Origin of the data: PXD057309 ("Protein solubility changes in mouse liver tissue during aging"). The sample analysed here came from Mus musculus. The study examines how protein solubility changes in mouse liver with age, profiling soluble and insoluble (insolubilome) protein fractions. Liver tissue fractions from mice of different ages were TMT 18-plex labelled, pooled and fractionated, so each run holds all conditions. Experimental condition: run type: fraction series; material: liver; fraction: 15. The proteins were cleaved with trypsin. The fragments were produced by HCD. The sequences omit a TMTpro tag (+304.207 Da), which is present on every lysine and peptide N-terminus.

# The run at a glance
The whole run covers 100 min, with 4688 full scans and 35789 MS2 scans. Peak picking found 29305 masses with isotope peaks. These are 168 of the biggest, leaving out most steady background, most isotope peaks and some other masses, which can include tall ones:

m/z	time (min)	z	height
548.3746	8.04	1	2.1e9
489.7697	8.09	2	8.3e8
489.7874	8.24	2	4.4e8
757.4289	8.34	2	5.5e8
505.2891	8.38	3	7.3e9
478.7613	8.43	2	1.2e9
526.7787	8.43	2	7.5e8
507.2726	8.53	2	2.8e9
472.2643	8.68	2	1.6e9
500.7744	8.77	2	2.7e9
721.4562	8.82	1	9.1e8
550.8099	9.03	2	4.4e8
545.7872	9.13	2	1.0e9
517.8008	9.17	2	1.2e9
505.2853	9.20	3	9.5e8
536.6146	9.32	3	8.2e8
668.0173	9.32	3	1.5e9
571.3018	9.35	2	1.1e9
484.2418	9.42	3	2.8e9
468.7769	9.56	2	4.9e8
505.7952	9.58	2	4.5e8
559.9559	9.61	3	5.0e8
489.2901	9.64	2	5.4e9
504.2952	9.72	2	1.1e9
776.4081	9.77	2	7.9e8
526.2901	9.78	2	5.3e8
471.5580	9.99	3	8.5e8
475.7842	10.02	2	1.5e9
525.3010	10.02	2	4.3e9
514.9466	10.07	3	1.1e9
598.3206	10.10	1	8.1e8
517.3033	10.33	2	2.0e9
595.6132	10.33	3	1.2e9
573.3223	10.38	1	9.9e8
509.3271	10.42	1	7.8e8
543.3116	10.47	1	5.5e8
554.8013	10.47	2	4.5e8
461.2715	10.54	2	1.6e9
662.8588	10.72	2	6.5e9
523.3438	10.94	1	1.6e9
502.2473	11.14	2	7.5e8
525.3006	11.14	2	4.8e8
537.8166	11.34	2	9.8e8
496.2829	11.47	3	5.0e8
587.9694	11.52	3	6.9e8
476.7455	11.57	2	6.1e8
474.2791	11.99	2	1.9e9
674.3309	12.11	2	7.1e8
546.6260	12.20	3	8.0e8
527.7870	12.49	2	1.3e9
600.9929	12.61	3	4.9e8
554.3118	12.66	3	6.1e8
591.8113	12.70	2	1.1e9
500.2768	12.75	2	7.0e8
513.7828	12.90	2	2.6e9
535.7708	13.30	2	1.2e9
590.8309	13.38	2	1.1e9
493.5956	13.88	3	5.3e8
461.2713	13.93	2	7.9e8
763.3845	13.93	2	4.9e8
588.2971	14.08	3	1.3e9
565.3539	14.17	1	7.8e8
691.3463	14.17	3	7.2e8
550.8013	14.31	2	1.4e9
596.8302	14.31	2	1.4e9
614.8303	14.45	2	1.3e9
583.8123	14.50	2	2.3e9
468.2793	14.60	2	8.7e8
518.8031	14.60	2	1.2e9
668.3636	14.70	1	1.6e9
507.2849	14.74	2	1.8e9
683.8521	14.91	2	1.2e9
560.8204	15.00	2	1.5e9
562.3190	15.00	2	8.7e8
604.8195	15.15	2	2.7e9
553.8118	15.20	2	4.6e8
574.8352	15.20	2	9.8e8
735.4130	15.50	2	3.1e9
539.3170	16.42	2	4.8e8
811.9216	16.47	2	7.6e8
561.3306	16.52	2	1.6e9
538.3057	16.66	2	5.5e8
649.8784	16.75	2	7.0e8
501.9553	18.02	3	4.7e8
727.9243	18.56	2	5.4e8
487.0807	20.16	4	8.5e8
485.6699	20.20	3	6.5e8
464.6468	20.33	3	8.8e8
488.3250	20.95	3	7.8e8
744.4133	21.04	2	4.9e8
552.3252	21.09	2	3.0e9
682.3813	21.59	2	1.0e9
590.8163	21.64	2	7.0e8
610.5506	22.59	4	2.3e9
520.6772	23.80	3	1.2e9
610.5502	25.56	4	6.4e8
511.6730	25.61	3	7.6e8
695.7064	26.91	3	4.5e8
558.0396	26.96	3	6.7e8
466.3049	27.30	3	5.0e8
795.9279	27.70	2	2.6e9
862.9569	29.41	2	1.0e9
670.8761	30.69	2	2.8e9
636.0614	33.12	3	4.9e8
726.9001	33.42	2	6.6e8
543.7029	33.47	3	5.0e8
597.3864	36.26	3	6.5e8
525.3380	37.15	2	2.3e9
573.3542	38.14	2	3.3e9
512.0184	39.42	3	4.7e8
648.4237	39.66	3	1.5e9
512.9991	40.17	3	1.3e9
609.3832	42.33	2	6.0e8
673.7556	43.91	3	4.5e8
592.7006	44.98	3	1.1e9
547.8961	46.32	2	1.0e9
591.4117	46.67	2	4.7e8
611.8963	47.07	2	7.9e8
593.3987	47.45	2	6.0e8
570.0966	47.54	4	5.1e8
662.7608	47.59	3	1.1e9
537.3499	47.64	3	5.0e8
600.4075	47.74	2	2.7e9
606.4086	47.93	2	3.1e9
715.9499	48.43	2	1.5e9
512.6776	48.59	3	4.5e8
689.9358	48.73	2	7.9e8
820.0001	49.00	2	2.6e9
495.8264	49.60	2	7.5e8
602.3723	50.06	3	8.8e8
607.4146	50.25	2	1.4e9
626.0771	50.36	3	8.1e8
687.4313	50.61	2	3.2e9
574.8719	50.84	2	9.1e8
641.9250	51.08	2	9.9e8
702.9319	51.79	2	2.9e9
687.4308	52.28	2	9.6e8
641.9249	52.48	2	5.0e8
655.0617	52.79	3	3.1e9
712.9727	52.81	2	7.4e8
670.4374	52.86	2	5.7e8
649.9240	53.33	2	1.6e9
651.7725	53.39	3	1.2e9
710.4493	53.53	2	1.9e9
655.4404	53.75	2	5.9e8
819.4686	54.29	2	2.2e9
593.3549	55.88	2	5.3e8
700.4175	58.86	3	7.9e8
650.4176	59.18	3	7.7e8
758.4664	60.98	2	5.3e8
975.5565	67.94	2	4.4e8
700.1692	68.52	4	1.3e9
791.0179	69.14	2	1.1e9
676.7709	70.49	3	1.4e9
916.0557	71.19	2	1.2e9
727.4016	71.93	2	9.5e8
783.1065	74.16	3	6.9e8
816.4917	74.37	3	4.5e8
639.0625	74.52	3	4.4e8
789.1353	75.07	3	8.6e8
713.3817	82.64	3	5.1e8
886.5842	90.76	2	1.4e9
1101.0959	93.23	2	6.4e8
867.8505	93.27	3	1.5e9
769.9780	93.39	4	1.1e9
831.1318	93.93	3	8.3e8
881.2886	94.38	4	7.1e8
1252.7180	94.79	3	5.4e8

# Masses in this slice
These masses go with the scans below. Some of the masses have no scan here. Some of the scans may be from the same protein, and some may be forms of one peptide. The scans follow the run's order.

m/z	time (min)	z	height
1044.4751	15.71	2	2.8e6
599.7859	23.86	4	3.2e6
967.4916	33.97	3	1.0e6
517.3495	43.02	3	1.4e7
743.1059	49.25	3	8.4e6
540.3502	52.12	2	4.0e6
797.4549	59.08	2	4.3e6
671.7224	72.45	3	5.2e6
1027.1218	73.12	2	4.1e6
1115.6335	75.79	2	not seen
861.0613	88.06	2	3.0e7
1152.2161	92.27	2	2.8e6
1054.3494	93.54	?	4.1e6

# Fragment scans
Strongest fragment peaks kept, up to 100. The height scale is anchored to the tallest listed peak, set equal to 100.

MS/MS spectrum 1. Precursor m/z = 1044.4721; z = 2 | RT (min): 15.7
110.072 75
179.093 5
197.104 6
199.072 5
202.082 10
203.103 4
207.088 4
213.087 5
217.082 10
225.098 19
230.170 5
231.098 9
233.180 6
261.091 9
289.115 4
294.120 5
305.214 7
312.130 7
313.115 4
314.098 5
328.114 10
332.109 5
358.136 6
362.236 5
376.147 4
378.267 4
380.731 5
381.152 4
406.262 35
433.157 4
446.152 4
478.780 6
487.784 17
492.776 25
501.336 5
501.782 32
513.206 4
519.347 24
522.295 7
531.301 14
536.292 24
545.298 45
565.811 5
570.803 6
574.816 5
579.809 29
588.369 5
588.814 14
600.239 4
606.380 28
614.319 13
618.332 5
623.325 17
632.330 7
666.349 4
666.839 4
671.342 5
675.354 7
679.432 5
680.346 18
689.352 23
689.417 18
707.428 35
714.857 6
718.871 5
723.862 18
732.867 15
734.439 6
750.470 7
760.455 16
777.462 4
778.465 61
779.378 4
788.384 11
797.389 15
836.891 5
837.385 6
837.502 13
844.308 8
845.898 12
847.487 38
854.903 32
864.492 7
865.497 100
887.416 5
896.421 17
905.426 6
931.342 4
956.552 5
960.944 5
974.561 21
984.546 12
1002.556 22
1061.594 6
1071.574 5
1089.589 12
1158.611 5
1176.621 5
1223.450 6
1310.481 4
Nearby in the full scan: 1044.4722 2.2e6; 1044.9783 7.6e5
Peak annotations:
1223.45: y11
1310.48: y12
406.26: b1
519.35: b2
606.38: b3
707.43: b4
778.47: b5
865.50: b6
1002.56: b7
1089.59: b8
545.30: b8^2
1176.62: b9
588.81: b9^2
632.33: b10^2
689.35: b11^2
732.87: b12^2
797.39: b13^2
854.90: b14^2
905.43: b15^2
261.09: y2-18
501.34: b2-18
588.37: b3-18
689.42: b4-18
760.46: b5-18
847.49: b6-18
984.55: b7-18
1071.57: b8-18
536.29: b8-18^2
1158.61: b9-18
579.81: b9-18^2
623.33: b10-18^2
680.35: b11-18^2
723.86: b12-18^2
788.38: b13-18^2
845.90: b14-18^2
896.42: b15-18^2
960.94: b16-18^2
378.27: a1
679.43: a4
750.47: a5
837.50: a6
974.56: a7
1061.59: a8
197.10: internal SH-28
199.07: internal SE-18
202.08: internal SN
203.10: internal TE-28
207.09: internal SH-18
213.09: internal TE-18
217.08: internal SE
225.10: internal SH
231.10: internal TE
289.12: internal SSN
294.12: internal SHS-18
312.13: internal SHS
314.10: internal SED-18
332.11: internal SED
376.15: internal SSSN
433.16: internal SEDT
446.15: internal NSED
110.07: H immonium
305.21: cleaved tag
Best hit: TLSTASHSSSNSEDTEM
Conf.: firm
Protein: Na/Pi cotransporter C-terminal-associated protein 1 (Pdzk1, A0A0R4J1V0)

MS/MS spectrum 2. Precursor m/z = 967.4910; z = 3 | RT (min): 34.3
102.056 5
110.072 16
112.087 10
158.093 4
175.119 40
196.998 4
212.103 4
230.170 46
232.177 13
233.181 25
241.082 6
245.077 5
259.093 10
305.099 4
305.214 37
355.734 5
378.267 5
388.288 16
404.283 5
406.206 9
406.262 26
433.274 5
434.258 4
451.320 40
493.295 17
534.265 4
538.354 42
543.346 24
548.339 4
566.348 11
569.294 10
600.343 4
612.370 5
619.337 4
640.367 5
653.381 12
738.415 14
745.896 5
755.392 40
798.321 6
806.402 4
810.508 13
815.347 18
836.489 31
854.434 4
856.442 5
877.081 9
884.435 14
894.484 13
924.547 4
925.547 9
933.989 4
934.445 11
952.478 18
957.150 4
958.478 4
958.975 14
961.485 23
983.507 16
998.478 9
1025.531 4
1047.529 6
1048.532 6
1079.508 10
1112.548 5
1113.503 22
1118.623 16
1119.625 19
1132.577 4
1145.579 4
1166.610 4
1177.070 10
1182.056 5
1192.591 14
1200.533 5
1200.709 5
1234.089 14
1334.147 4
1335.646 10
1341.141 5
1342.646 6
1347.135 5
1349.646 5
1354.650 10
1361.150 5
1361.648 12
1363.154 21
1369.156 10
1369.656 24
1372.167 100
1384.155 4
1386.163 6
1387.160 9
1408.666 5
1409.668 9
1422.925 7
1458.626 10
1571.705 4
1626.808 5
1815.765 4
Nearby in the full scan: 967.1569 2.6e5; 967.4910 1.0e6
Peak annotations:
451.32: y1
538.35: y2
653.38: y3
543.35: y4^2
1200.71: y5
894.48: y10^2
406.26: b1
493.30: b2
640.37: b3
755.39: b4
884.44: b5
998.48: b6
1113.50: b7
1200.53: b8
1458.63: b10
1571.71: b11
1815.77: b13
1182.06: b15^2
378.27: a1
612.37: a3
856.44: a5
961.49: parent-18^3
102.06: E immonium
305.21: cleaved tag
Best hit: TSFDENDSEELEDKDSK
Conf.: firm
Protein: Eukaryotic translation initiation factor 5B (Eif5b, Q05D44)

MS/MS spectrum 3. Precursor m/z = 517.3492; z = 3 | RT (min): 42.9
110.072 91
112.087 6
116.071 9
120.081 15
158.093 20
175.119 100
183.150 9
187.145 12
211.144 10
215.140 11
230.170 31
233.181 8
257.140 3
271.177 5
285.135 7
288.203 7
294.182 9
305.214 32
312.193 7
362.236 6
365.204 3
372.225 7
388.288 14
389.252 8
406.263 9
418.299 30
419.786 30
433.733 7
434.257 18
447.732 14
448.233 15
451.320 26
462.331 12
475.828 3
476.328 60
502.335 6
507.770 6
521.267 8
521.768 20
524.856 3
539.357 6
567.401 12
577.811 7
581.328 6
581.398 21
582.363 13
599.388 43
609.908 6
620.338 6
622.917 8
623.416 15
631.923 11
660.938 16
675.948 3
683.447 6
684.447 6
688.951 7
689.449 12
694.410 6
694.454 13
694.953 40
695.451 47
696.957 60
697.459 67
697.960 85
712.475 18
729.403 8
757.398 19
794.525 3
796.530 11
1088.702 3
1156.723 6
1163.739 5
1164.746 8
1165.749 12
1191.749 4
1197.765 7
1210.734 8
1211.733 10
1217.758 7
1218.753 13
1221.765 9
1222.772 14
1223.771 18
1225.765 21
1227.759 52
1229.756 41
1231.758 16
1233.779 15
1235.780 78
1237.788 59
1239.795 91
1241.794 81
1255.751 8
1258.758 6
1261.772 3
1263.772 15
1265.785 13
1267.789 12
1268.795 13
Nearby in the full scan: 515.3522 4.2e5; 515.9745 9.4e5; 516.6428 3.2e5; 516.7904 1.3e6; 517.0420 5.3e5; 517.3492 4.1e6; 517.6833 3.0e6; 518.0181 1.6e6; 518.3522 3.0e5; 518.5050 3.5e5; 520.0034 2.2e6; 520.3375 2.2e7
Peak annotations:
175.12: y1
288.20: y2
389.25: y3
502.34: y4
599.39: y5
712.48: y6
406.26: b1
419.79: b2^2
476.33: b3^2
524.86: b4^2
581.40: b5^2
631.92: b6^2
158.09: y1-17
271.18: y2-17
372.23: y3-17
582.36: y5-17
695.45: y6-17
622.92: b6-18^2
294.18: internal PLT-18
312.19: internal PLT
112.09: R-17 immonium
305.21: cleaved tag
Best hit: TKLPLTLR
Conf.: firm
Protein: Conserved oligomeric Golgi complex subunit 3 (Cog3, Q8CI04)

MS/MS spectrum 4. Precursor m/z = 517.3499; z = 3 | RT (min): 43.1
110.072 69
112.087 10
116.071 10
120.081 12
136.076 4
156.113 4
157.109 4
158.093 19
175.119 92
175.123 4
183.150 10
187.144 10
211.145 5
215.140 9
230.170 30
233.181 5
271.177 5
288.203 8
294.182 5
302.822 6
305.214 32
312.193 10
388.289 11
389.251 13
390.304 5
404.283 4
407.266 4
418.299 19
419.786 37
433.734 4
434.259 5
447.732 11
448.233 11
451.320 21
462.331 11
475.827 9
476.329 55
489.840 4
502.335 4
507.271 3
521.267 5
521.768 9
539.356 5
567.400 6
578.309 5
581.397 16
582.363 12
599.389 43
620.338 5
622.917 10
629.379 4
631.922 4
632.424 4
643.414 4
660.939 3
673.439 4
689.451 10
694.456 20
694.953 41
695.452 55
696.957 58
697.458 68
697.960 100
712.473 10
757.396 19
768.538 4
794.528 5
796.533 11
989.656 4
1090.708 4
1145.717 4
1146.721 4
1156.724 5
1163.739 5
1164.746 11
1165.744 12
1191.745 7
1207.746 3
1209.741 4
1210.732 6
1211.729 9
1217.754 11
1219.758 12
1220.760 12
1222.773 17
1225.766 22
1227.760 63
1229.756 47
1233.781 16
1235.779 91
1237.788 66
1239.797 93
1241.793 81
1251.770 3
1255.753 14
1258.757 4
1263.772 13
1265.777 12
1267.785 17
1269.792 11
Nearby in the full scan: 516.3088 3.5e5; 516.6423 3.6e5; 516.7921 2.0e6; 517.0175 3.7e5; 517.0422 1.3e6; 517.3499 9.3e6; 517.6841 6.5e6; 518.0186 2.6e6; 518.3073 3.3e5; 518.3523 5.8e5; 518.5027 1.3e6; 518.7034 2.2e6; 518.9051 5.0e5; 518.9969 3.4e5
The same precursor as scan 3 and at about the same time. Shared peaks include that scan's b5^2, b6^2, y1, y2, y3, y4, y5 and y6.
Peak annotations:
175.12: y1
288.20: y2
389.25: y3
502.34: y4
599.39: y5
712.47: y6
419.79: b2^2
476.33: b3^2
581.40: b5^2
631.92: b6^2
157.11: y1-18
158.09: y1-17
271.18: y2-17
582.36: y5-17
694.46: y6-18
695.45: y6-17
622.92: b6-18^2
294.18: internal PLT-18
312.19: internal PLT
112.09: R-17 immonium
305.21: cleaved tag
632.42: b6^2+i
Best hit: TKLPLTLR
Conf.: firm
Protein: Conserved oligomeric Golgi complex subunit 3 (Cog3, Q8CI04)

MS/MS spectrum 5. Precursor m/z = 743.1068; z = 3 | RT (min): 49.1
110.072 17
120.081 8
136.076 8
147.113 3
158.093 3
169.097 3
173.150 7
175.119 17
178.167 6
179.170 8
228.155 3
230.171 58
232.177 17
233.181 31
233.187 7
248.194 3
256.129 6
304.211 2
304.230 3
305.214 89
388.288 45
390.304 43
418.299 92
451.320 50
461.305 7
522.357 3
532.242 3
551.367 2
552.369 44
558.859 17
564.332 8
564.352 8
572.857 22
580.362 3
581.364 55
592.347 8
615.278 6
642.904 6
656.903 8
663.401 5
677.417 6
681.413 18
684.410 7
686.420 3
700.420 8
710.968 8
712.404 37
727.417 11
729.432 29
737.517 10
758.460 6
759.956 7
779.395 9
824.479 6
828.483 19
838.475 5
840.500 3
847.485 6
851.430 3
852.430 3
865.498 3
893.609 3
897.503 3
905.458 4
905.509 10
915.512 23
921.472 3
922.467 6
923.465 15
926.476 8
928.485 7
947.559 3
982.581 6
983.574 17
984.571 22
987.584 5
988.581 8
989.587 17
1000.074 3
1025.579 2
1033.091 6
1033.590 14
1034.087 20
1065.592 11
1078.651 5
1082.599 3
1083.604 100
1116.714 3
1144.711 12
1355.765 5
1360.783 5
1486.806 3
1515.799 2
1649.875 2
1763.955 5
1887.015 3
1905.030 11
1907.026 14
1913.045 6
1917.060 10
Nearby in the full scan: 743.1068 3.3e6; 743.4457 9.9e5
Peak annotations:
451.32: y1
552.37: y2
681.41: y3
828.48: y4
915.51: y5
1083.60: y7
758.46: y8^2
905.51: y10^2
418.30: b1
581.36: b2
712.40: b3
1144.71: b4
572.86: b4^2
656.90: b6^2
700.42: b7^2
838.48: b9^2
663.40: y3-18
897.50: y5-18
1065.59: y7-18
390.30: a1
684.41: a3
1116.71: a4
169.10: internal PA
256.13: internal PAS
532.24: internal PASFE
564.35: internal MK
727.42: internal YMK
120.08: F immonium
136.08: Y immonium
305.21: cleaved tag
Best hit: LYMKPASFETK
Conf.: firm
Protein: Elongator complex protein 2 (Elp2, Q91WG4)

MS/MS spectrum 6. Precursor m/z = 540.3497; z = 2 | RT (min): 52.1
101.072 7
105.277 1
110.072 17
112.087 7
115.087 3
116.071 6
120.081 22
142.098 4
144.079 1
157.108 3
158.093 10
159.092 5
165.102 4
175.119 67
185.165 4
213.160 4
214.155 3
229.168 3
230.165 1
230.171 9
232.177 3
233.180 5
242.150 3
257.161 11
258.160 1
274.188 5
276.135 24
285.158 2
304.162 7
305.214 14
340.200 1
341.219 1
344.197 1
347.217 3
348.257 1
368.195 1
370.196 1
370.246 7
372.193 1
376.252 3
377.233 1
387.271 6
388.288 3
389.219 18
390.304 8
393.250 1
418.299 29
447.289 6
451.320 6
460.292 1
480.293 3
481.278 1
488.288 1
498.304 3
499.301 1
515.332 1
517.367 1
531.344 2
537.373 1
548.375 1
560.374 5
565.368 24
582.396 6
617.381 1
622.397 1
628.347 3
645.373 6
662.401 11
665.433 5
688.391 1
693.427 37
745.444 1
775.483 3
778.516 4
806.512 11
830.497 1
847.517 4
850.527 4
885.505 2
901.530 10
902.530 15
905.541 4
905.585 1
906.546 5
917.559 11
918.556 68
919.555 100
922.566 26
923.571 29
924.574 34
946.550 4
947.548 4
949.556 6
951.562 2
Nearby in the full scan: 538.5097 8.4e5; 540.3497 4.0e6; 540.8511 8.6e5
Peak annotations:
175.12: y1
274.19: y2
387.27: y3
515.33: y5
662.40: y6
418.30: b1
565.37: b2
693.43: b4
806.51: b5
905.59: b6
157.11: y1-18
158.09: y1-17
257.16: y2-17
370.25: y3-17
498.30: y5-17
645.37: y6-17
390.30: a1
537.37: a2
665.43: a4
778.52: a5
531.34: parent-18^2
242.15: internal GAI
276.14: internal FGA
341.22: internal GAIV
389.22: internal FGAI
112.09: R-17 immonium
120.08: F immonium
305.21: cleaved tag
Best hit: LFGAIVR
Conf.: firm
Protein: BTB/POZ domain-containing protein 1 (Btbd1, P58544)

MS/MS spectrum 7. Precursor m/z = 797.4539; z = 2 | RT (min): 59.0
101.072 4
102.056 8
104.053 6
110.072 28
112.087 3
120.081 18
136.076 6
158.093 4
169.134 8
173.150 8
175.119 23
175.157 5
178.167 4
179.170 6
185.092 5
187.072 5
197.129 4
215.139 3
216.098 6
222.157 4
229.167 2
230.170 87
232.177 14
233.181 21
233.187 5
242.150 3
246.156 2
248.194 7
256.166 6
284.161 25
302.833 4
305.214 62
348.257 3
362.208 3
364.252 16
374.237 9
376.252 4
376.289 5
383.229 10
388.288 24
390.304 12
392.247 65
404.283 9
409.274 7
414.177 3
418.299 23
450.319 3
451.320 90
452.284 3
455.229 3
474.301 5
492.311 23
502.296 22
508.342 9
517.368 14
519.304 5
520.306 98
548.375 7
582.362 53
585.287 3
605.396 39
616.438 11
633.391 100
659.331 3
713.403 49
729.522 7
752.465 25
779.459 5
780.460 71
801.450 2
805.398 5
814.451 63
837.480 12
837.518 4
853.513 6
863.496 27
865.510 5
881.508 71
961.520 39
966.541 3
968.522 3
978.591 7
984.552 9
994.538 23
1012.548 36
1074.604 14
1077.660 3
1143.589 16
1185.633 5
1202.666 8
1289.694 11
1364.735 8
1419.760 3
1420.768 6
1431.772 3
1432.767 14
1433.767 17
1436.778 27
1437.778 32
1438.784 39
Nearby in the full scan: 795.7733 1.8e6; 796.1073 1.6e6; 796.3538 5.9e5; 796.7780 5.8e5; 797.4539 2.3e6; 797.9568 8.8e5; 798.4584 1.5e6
Peak annotations:
451.32: y1
582.36: y2
713.40: y3
814.45: y4
961.52: y5
1074.60: y6
1202.67: y7
392.25: b1
520.31: b2
633.39: b3
780.46: b4
881.51: b5
1012.55: b6
1143.59: b7
1185.63: y7-17
502.30: b2-18
863.50: b5-18
994.54: b6-18
364.25: a1
492.31: a2
605.40: a3
752.47: a4
853.51: a5
984.55: a6
242.15: internal QL
362.21: internal LFT
101.07: Q immonium
104.05: M immonium
120.08: F immonium
305.21: cleaved tag
Best hit: SQLFTMMK
Conf.: firm
Protein: Zinc finger ZZ-type and EF-hand domain-containing protein 1 (Zzef1, Q5SSH7)

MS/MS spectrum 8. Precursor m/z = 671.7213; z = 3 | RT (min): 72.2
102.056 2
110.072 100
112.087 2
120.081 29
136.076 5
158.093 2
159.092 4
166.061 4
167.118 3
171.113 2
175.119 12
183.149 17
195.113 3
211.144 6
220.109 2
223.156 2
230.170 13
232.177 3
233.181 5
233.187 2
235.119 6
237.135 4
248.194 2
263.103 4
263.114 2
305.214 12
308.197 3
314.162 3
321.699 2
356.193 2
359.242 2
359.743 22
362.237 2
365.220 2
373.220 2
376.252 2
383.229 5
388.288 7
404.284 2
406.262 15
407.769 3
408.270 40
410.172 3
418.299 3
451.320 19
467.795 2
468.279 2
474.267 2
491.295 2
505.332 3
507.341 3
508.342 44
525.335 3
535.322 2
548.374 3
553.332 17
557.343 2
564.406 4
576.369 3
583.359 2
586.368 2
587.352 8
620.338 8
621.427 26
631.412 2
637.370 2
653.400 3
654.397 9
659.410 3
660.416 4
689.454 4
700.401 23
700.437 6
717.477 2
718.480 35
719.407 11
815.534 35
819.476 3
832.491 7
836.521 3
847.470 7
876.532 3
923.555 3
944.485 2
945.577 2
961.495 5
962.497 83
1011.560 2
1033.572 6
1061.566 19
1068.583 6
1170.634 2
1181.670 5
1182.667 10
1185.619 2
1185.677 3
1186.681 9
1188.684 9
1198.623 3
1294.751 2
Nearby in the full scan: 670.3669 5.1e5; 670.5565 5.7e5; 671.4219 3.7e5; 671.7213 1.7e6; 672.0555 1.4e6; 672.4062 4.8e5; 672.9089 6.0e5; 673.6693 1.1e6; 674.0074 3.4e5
Peak annotations:
451.32: y1
508.34: y2
621.43: y3
718.48: y4
359.74: y4^2
815.53: y5
408.27: y5^2
406.26: b1
553.33: b2
700.40: b3
847.47: b4
962.50: b5
1061.57: b6
1198.62: b7
535.32: b2-18
944.49: b5-18
525.34: a2
819.48: a4
1033.57: a6
1170.63: a7
167.12: internal PP-28
171.11: internal LG
183.15: internal PL-28
195.11: internal PP
211.14: internal PL
235.12: internal HP
237.14: internal VH
263.10: internal FD
308.20: internal PPL
365.22: internal PPLG
410.17: internal FFD
110.07: H immonium
120.08: F immonium
305.21: cleaved tag
Best hit: TFFFDVHPPLGK
Conf.: firm
Protein: Protein O-mannosyl-transferase 2 (Pomt2, Q8BGQ4)

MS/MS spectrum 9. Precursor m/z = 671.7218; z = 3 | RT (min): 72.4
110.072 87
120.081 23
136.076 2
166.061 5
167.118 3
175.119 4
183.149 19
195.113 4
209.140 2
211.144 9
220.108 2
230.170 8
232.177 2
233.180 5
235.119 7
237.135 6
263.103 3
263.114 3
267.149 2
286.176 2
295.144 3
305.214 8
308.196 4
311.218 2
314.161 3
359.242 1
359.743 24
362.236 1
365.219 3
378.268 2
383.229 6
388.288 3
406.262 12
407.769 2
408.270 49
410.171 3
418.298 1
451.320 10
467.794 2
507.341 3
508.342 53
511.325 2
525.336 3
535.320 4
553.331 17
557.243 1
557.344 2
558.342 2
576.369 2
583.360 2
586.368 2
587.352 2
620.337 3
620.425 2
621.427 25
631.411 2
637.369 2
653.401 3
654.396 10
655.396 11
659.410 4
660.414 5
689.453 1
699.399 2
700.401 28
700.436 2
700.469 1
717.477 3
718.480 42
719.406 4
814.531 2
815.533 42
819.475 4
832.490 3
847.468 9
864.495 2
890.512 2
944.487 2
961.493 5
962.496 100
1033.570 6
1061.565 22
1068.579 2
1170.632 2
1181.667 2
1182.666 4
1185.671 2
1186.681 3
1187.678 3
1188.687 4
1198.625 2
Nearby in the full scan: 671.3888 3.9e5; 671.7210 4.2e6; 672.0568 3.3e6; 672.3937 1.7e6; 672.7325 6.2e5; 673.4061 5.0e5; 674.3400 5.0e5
Same precursor as scan 8 and at about the same time. Shared peaks include that scan's b7, y1, y2, y3, y4, y4^2, y5 and y5^2.
Peak annotations:
451.32: y1
508.34: y2
621.43: y3
311.22: y3^2
718.48: y4
359.74: y4^2
815.53: y5
408.27: y5^2
406.26: b1
553.33: b2
700.40: b3
847.47: b4
962.50: b5
1061.57: b6
1198.63: b7
700.47: y4-18
535.32: b2-18
944.49: b5-18
378.27: a1
525.34: a2
819.48: a4
1033.57: a6
1170.63: a7
167.12: internal PP-28
183.15: internal PL-28
195.11: internal PP
209.14: internal VH-28
211.14: internal PL
235.12: internal HP
237.14: internal VH
263.10: internal FD
267.15: internal FF-28
295.14: internal FF
308.20: internal PPL
365.22: internal PPLG
410.17: internal FFD
557.24: internal FFFD
110.07: H immonium
120.08: F immonium
305.21: cleaved tag
Best hit: TFFFDVHPPLGK
Conf.: firm
Protein: Protein O-mannosyl-transferase 2 (Pomt2, Q8BGQ4)

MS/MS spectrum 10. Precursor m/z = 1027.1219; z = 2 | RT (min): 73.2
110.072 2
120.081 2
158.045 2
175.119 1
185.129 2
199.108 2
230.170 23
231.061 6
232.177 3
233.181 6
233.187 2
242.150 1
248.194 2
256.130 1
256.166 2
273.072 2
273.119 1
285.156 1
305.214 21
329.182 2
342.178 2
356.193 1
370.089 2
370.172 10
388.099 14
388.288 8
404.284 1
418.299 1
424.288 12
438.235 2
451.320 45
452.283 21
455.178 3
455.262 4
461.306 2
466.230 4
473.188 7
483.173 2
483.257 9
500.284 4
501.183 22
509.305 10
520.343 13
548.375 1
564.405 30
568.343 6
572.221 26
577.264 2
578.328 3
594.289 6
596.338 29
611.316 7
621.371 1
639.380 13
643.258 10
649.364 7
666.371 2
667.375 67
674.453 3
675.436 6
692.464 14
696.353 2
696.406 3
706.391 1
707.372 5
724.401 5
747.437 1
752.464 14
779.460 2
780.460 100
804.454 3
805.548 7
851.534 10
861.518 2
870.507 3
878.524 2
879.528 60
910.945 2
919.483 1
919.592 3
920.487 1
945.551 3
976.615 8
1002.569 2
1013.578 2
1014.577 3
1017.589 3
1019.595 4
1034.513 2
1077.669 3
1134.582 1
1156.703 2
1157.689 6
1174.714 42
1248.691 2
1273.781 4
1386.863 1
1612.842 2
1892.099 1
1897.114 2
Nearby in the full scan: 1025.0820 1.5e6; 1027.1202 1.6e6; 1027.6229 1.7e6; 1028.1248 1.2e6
Peak annotations:
451.32: y1
564.41: y2
692.46: y3
805.55: y4
919.59: y5
976.62: y6
1077.67: y7
1174.71: y8
1273.78: y9
1386.86: y10
452.28: b1
509.31: b2
596.34: b3
667.38: b4
780.46: b5
879.53: b6
1248.69: b10
674.45: y3-18
675.44: y3-17
1156.70: y8-18
1157.69: y8-17
578.33: b3-18
649.36: b4-18
861.52: b6-18
424.29: a1
568.34: a3
639.38: a4
752.46: a5
851.53: a6
185.13: internal AL
199.11: internal PT
242.15: internal LQ
256.13: internal PTG
273.12: internal TGN
285.16: internal GNL
329.18: internal GSAL
356.19: internal NLQ
370.17: internal PTGN
483.26: internal PTGNL
611.32: internal PTGNLQ
120.08: F immonium
305.21: cleaved tag
Best hit: FGSALVPTGNLQLK
Conf.: firm
Protein: Queuine tRNA-ribosyltransferase catalytic subunit 1 (Qtrt1, Q9JMA2)

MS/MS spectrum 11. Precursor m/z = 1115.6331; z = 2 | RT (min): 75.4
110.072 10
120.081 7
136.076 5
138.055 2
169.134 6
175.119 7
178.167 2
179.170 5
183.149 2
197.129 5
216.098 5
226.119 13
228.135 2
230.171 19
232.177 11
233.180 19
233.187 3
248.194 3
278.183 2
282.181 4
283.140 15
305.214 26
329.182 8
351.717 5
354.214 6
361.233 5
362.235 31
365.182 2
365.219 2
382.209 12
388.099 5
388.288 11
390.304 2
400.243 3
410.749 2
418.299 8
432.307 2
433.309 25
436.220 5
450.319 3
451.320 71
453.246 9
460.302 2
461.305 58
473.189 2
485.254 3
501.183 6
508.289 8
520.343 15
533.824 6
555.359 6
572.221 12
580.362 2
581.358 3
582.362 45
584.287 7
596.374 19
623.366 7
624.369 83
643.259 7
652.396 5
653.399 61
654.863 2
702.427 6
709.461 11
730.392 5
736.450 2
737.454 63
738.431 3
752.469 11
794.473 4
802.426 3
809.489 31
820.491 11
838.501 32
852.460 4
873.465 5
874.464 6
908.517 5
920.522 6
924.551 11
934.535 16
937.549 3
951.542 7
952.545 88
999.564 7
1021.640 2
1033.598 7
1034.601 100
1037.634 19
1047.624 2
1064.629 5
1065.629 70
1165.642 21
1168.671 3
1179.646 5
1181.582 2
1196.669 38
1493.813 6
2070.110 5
Peak annotations:
451.32: y1
582.36: y2
653.40: y3
752.47: y4
809.49: y5
937.55: y6
1034.60: y7
1165.64: y8
1493.81: y11
362.24: b1
461.31: b2
624.37: b3
737.45: b4
838.50: b5
952.55: b6
1065.63: b7
1196.67: b8
920.52: y6-17
820.49: b5-18
934.54: b6-18
1047.62: b7-18
1179.65: b8-17
433.31: a2
596.37: a3
709.46: a4
924.55: a6
1037.63: a7
1168.67: a8
216.10: internal TN
226.12: internal PQ
228.14: internal NI
283.14: internal PQG
329.18: internal LTN
382.21: internal PQGV
453.25: internal PQGVA
584.29: internal PQGVAM
136.08: Y immonium
305.21: cleaved tag
Best hit: GVYLTNIMPQGVAMK
Conf.: firm
Protein: Na/Pi cotransporter C-terminal-associated protein 1 (Pdzk1, A0A0R4J1V0)

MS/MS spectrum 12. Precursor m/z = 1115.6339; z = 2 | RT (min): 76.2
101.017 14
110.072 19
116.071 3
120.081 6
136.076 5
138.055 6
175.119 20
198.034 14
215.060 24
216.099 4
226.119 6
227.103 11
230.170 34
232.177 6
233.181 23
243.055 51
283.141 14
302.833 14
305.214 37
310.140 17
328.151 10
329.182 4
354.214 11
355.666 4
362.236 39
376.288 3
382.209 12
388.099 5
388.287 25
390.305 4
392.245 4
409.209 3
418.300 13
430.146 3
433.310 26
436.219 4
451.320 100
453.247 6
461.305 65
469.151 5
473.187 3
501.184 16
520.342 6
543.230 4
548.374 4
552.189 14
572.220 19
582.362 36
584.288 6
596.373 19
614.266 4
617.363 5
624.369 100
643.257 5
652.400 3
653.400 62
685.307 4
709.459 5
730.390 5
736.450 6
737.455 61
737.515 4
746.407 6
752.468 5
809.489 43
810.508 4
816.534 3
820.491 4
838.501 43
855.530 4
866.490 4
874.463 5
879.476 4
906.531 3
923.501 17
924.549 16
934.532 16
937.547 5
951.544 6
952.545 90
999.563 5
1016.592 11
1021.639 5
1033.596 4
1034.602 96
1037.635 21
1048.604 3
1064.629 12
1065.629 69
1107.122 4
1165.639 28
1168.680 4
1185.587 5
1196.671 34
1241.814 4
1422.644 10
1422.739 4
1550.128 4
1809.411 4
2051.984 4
Same precursor as scan 11. The peaks in common include scan 11's y1, y2, y3, y4, y5, y6, y7 and y8.
Peak annotations:
451.32: y1
582.36: y2
653.40: y3
752.47: y4
809.49: y5
937.55: y6
1034.60: y7
1165.64: y8
362.24: b1
461.31: b2
624.37: b3
737.46: b4
838.50: b5
952.55: b6
1065.63: b7
1196.67: b8
820.49: b5-18
934.53: b6-18
1048.60: b7-17
433.31: a2
596.37: a3
709.46: a4
810.51: a5
924.55: a6
1037.64: a7
1168.68: a8
1107.12: parent-17^2
216.10: internal TN
226.12: internal PQ
283.14: internal PQG
329.18: internal LTN
382.21: internal PQGV
453.25: internal PQGVA
584.29: internal PQGVAM
136.08: Y immonium
305.21: cleaved tag
Best hit: GVYLTNIMPQGVAMK
Conf.: firm
Protein: Na/Pi cotransporter C-terminal-associated protein 1 (Pdzk1, A0A0R4J1V0)

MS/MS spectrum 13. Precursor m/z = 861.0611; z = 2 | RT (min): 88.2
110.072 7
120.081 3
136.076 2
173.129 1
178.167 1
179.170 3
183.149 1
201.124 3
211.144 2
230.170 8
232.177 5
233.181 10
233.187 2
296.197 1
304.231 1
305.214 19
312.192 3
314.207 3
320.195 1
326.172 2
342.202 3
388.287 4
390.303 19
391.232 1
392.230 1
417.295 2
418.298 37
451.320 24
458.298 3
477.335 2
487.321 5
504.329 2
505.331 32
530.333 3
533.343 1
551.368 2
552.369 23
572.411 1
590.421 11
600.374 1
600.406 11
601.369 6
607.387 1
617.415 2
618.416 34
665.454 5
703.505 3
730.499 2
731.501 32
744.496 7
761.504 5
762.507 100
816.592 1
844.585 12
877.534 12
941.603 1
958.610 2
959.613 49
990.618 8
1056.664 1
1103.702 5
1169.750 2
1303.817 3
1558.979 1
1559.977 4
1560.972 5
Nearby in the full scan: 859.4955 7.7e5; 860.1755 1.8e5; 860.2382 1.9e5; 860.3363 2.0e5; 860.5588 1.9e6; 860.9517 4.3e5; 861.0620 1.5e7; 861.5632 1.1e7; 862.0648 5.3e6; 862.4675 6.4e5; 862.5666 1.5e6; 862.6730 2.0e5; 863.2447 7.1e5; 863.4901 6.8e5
Peak annotations:
451.32: y1
552.37: y2
665.45: y3
762.51: y4
877.53: y5
990.62: y6
1103.70: y7
1303.82: y9
418.30: b1
505.33: b2
618.42: b3
731.50: b4
844.59: b5
959.61: b6
1056.66: b7
1169.75: b8
744.50: y4-18
487.32: b2-18
600.41: b3-18
941.60: b6-18
390.30: a1
477.34: a2
590.42: a3
703.51: a4
816.59: a5
173.13: internal SI-28
183.15: internal PL-28
201.12: internal SI
211.14: internal PL
296.20: internal SII-18
312.19: internal PLT
314.21: internal SII
326.17: internal LDP
342.20: internal ILD
305.21: cleaved tag
Best hit: ISIILDPLTK
Conf.: firm
Protein: NADH-ubiquinone oxidoreductase chain 4 (Mtnd4, P03911)

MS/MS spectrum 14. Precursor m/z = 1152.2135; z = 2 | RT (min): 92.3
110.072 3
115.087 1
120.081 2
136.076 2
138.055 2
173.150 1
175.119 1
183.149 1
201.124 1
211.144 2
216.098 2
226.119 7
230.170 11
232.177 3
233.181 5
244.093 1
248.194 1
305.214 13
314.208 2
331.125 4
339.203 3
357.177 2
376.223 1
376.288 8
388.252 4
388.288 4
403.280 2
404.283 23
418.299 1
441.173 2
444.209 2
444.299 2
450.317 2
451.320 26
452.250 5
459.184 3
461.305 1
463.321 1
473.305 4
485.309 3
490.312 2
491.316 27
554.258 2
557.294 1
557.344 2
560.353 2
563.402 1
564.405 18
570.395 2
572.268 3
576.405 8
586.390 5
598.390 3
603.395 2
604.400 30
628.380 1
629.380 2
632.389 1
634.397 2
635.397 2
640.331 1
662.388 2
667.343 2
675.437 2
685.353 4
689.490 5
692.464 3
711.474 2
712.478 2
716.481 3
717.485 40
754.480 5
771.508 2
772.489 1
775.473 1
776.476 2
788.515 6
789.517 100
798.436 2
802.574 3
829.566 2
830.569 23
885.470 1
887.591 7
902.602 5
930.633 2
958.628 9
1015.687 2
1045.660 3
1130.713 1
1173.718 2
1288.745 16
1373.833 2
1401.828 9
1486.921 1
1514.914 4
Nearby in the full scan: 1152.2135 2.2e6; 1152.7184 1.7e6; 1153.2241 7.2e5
Peak annotations:
451.32: y1
564.41: y2
692.46: y3
789.52: y4
902.60: y5
1015.69: y6
1130.71: y7
404.28: b1
491.32: b2
604.40: b3
717.49: b4
830.57: b5
887.59: b6
958.63: b7
1045.66: b8
1173.72: b9
1288.75: b10
1401.83: b11
1514.91: b12
675.44: y3-17
771.51: y4-18
772.49: y4-17
473.31: b2-18
586.39: b3-18
376.29: a1
463.32: a2
576.41: a3
689.49: a4
802.57: a5
930.63: a7
1373.83: a11
1486.92: a12
183.15: internal IP-28
201.12: internal SI
211.14: internal IP
216.10: internal SQ
226.12: internal PQ
244.09: internal QD
314.21: internal SIL
331.13: internal SQD
339.20: internal IPQ
357.18: internal QDL
444.21: internal SQDL
305.21: cleaved tag
Best hit: VSILIGASQDLIPQLK
Conf.: firm
Protein: Catechol O-methyltransferase (Comt, O88587)

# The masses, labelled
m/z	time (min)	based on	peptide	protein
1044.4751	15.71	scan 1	TLSTASHSSSNSEDTEM	Pdzk1
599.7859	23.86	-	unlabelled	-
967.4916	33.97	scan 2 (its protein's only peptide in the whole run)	TSFDENDSEELEDKDSK	Eif5b (rests on one peptide)
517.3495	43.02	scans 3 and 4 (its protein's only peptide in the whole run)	TKLPLTLR	Cog3 (rests on one peptide)
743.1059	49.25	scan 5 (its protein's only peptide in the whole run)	LYMKPASFETK	Elp2 (rests on one peptide)
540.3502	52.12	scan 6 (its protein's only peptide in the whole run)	LFGAIVR	Btbd1 (rests on one peptide)
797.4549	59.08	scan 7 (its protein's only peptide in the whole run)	SQLFTMMK	Zzef1 (rests on one peptide)
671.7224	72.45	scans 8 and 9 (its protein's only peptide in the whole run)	TFFFDVHPPLGK	Pomt2 (rests on one peptide)
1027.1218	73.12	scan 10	FGSALVPTGNLQLK	Qtrt1
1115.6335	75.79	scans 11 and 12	GVYLTNIMPQGVAMK	Pdzk1
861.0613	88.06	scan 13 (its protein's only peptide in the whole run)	ISIILDPLTK	Mtnd4 (rests on one peptide)
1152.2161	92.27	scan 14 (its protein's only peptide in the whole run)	VSILIGASQDLIPQLK	Comt (rests on one peptide)
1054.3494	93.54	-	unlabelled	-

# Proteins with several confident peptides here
- Scans 1, 11 and 12: 2 peptides of Na/Pi cotransporter C-terminal-associated protein 1 (Pdzk1, A0A0R4J1V0). These scans cover residues 157-171 and 503-519 of its 519 residues.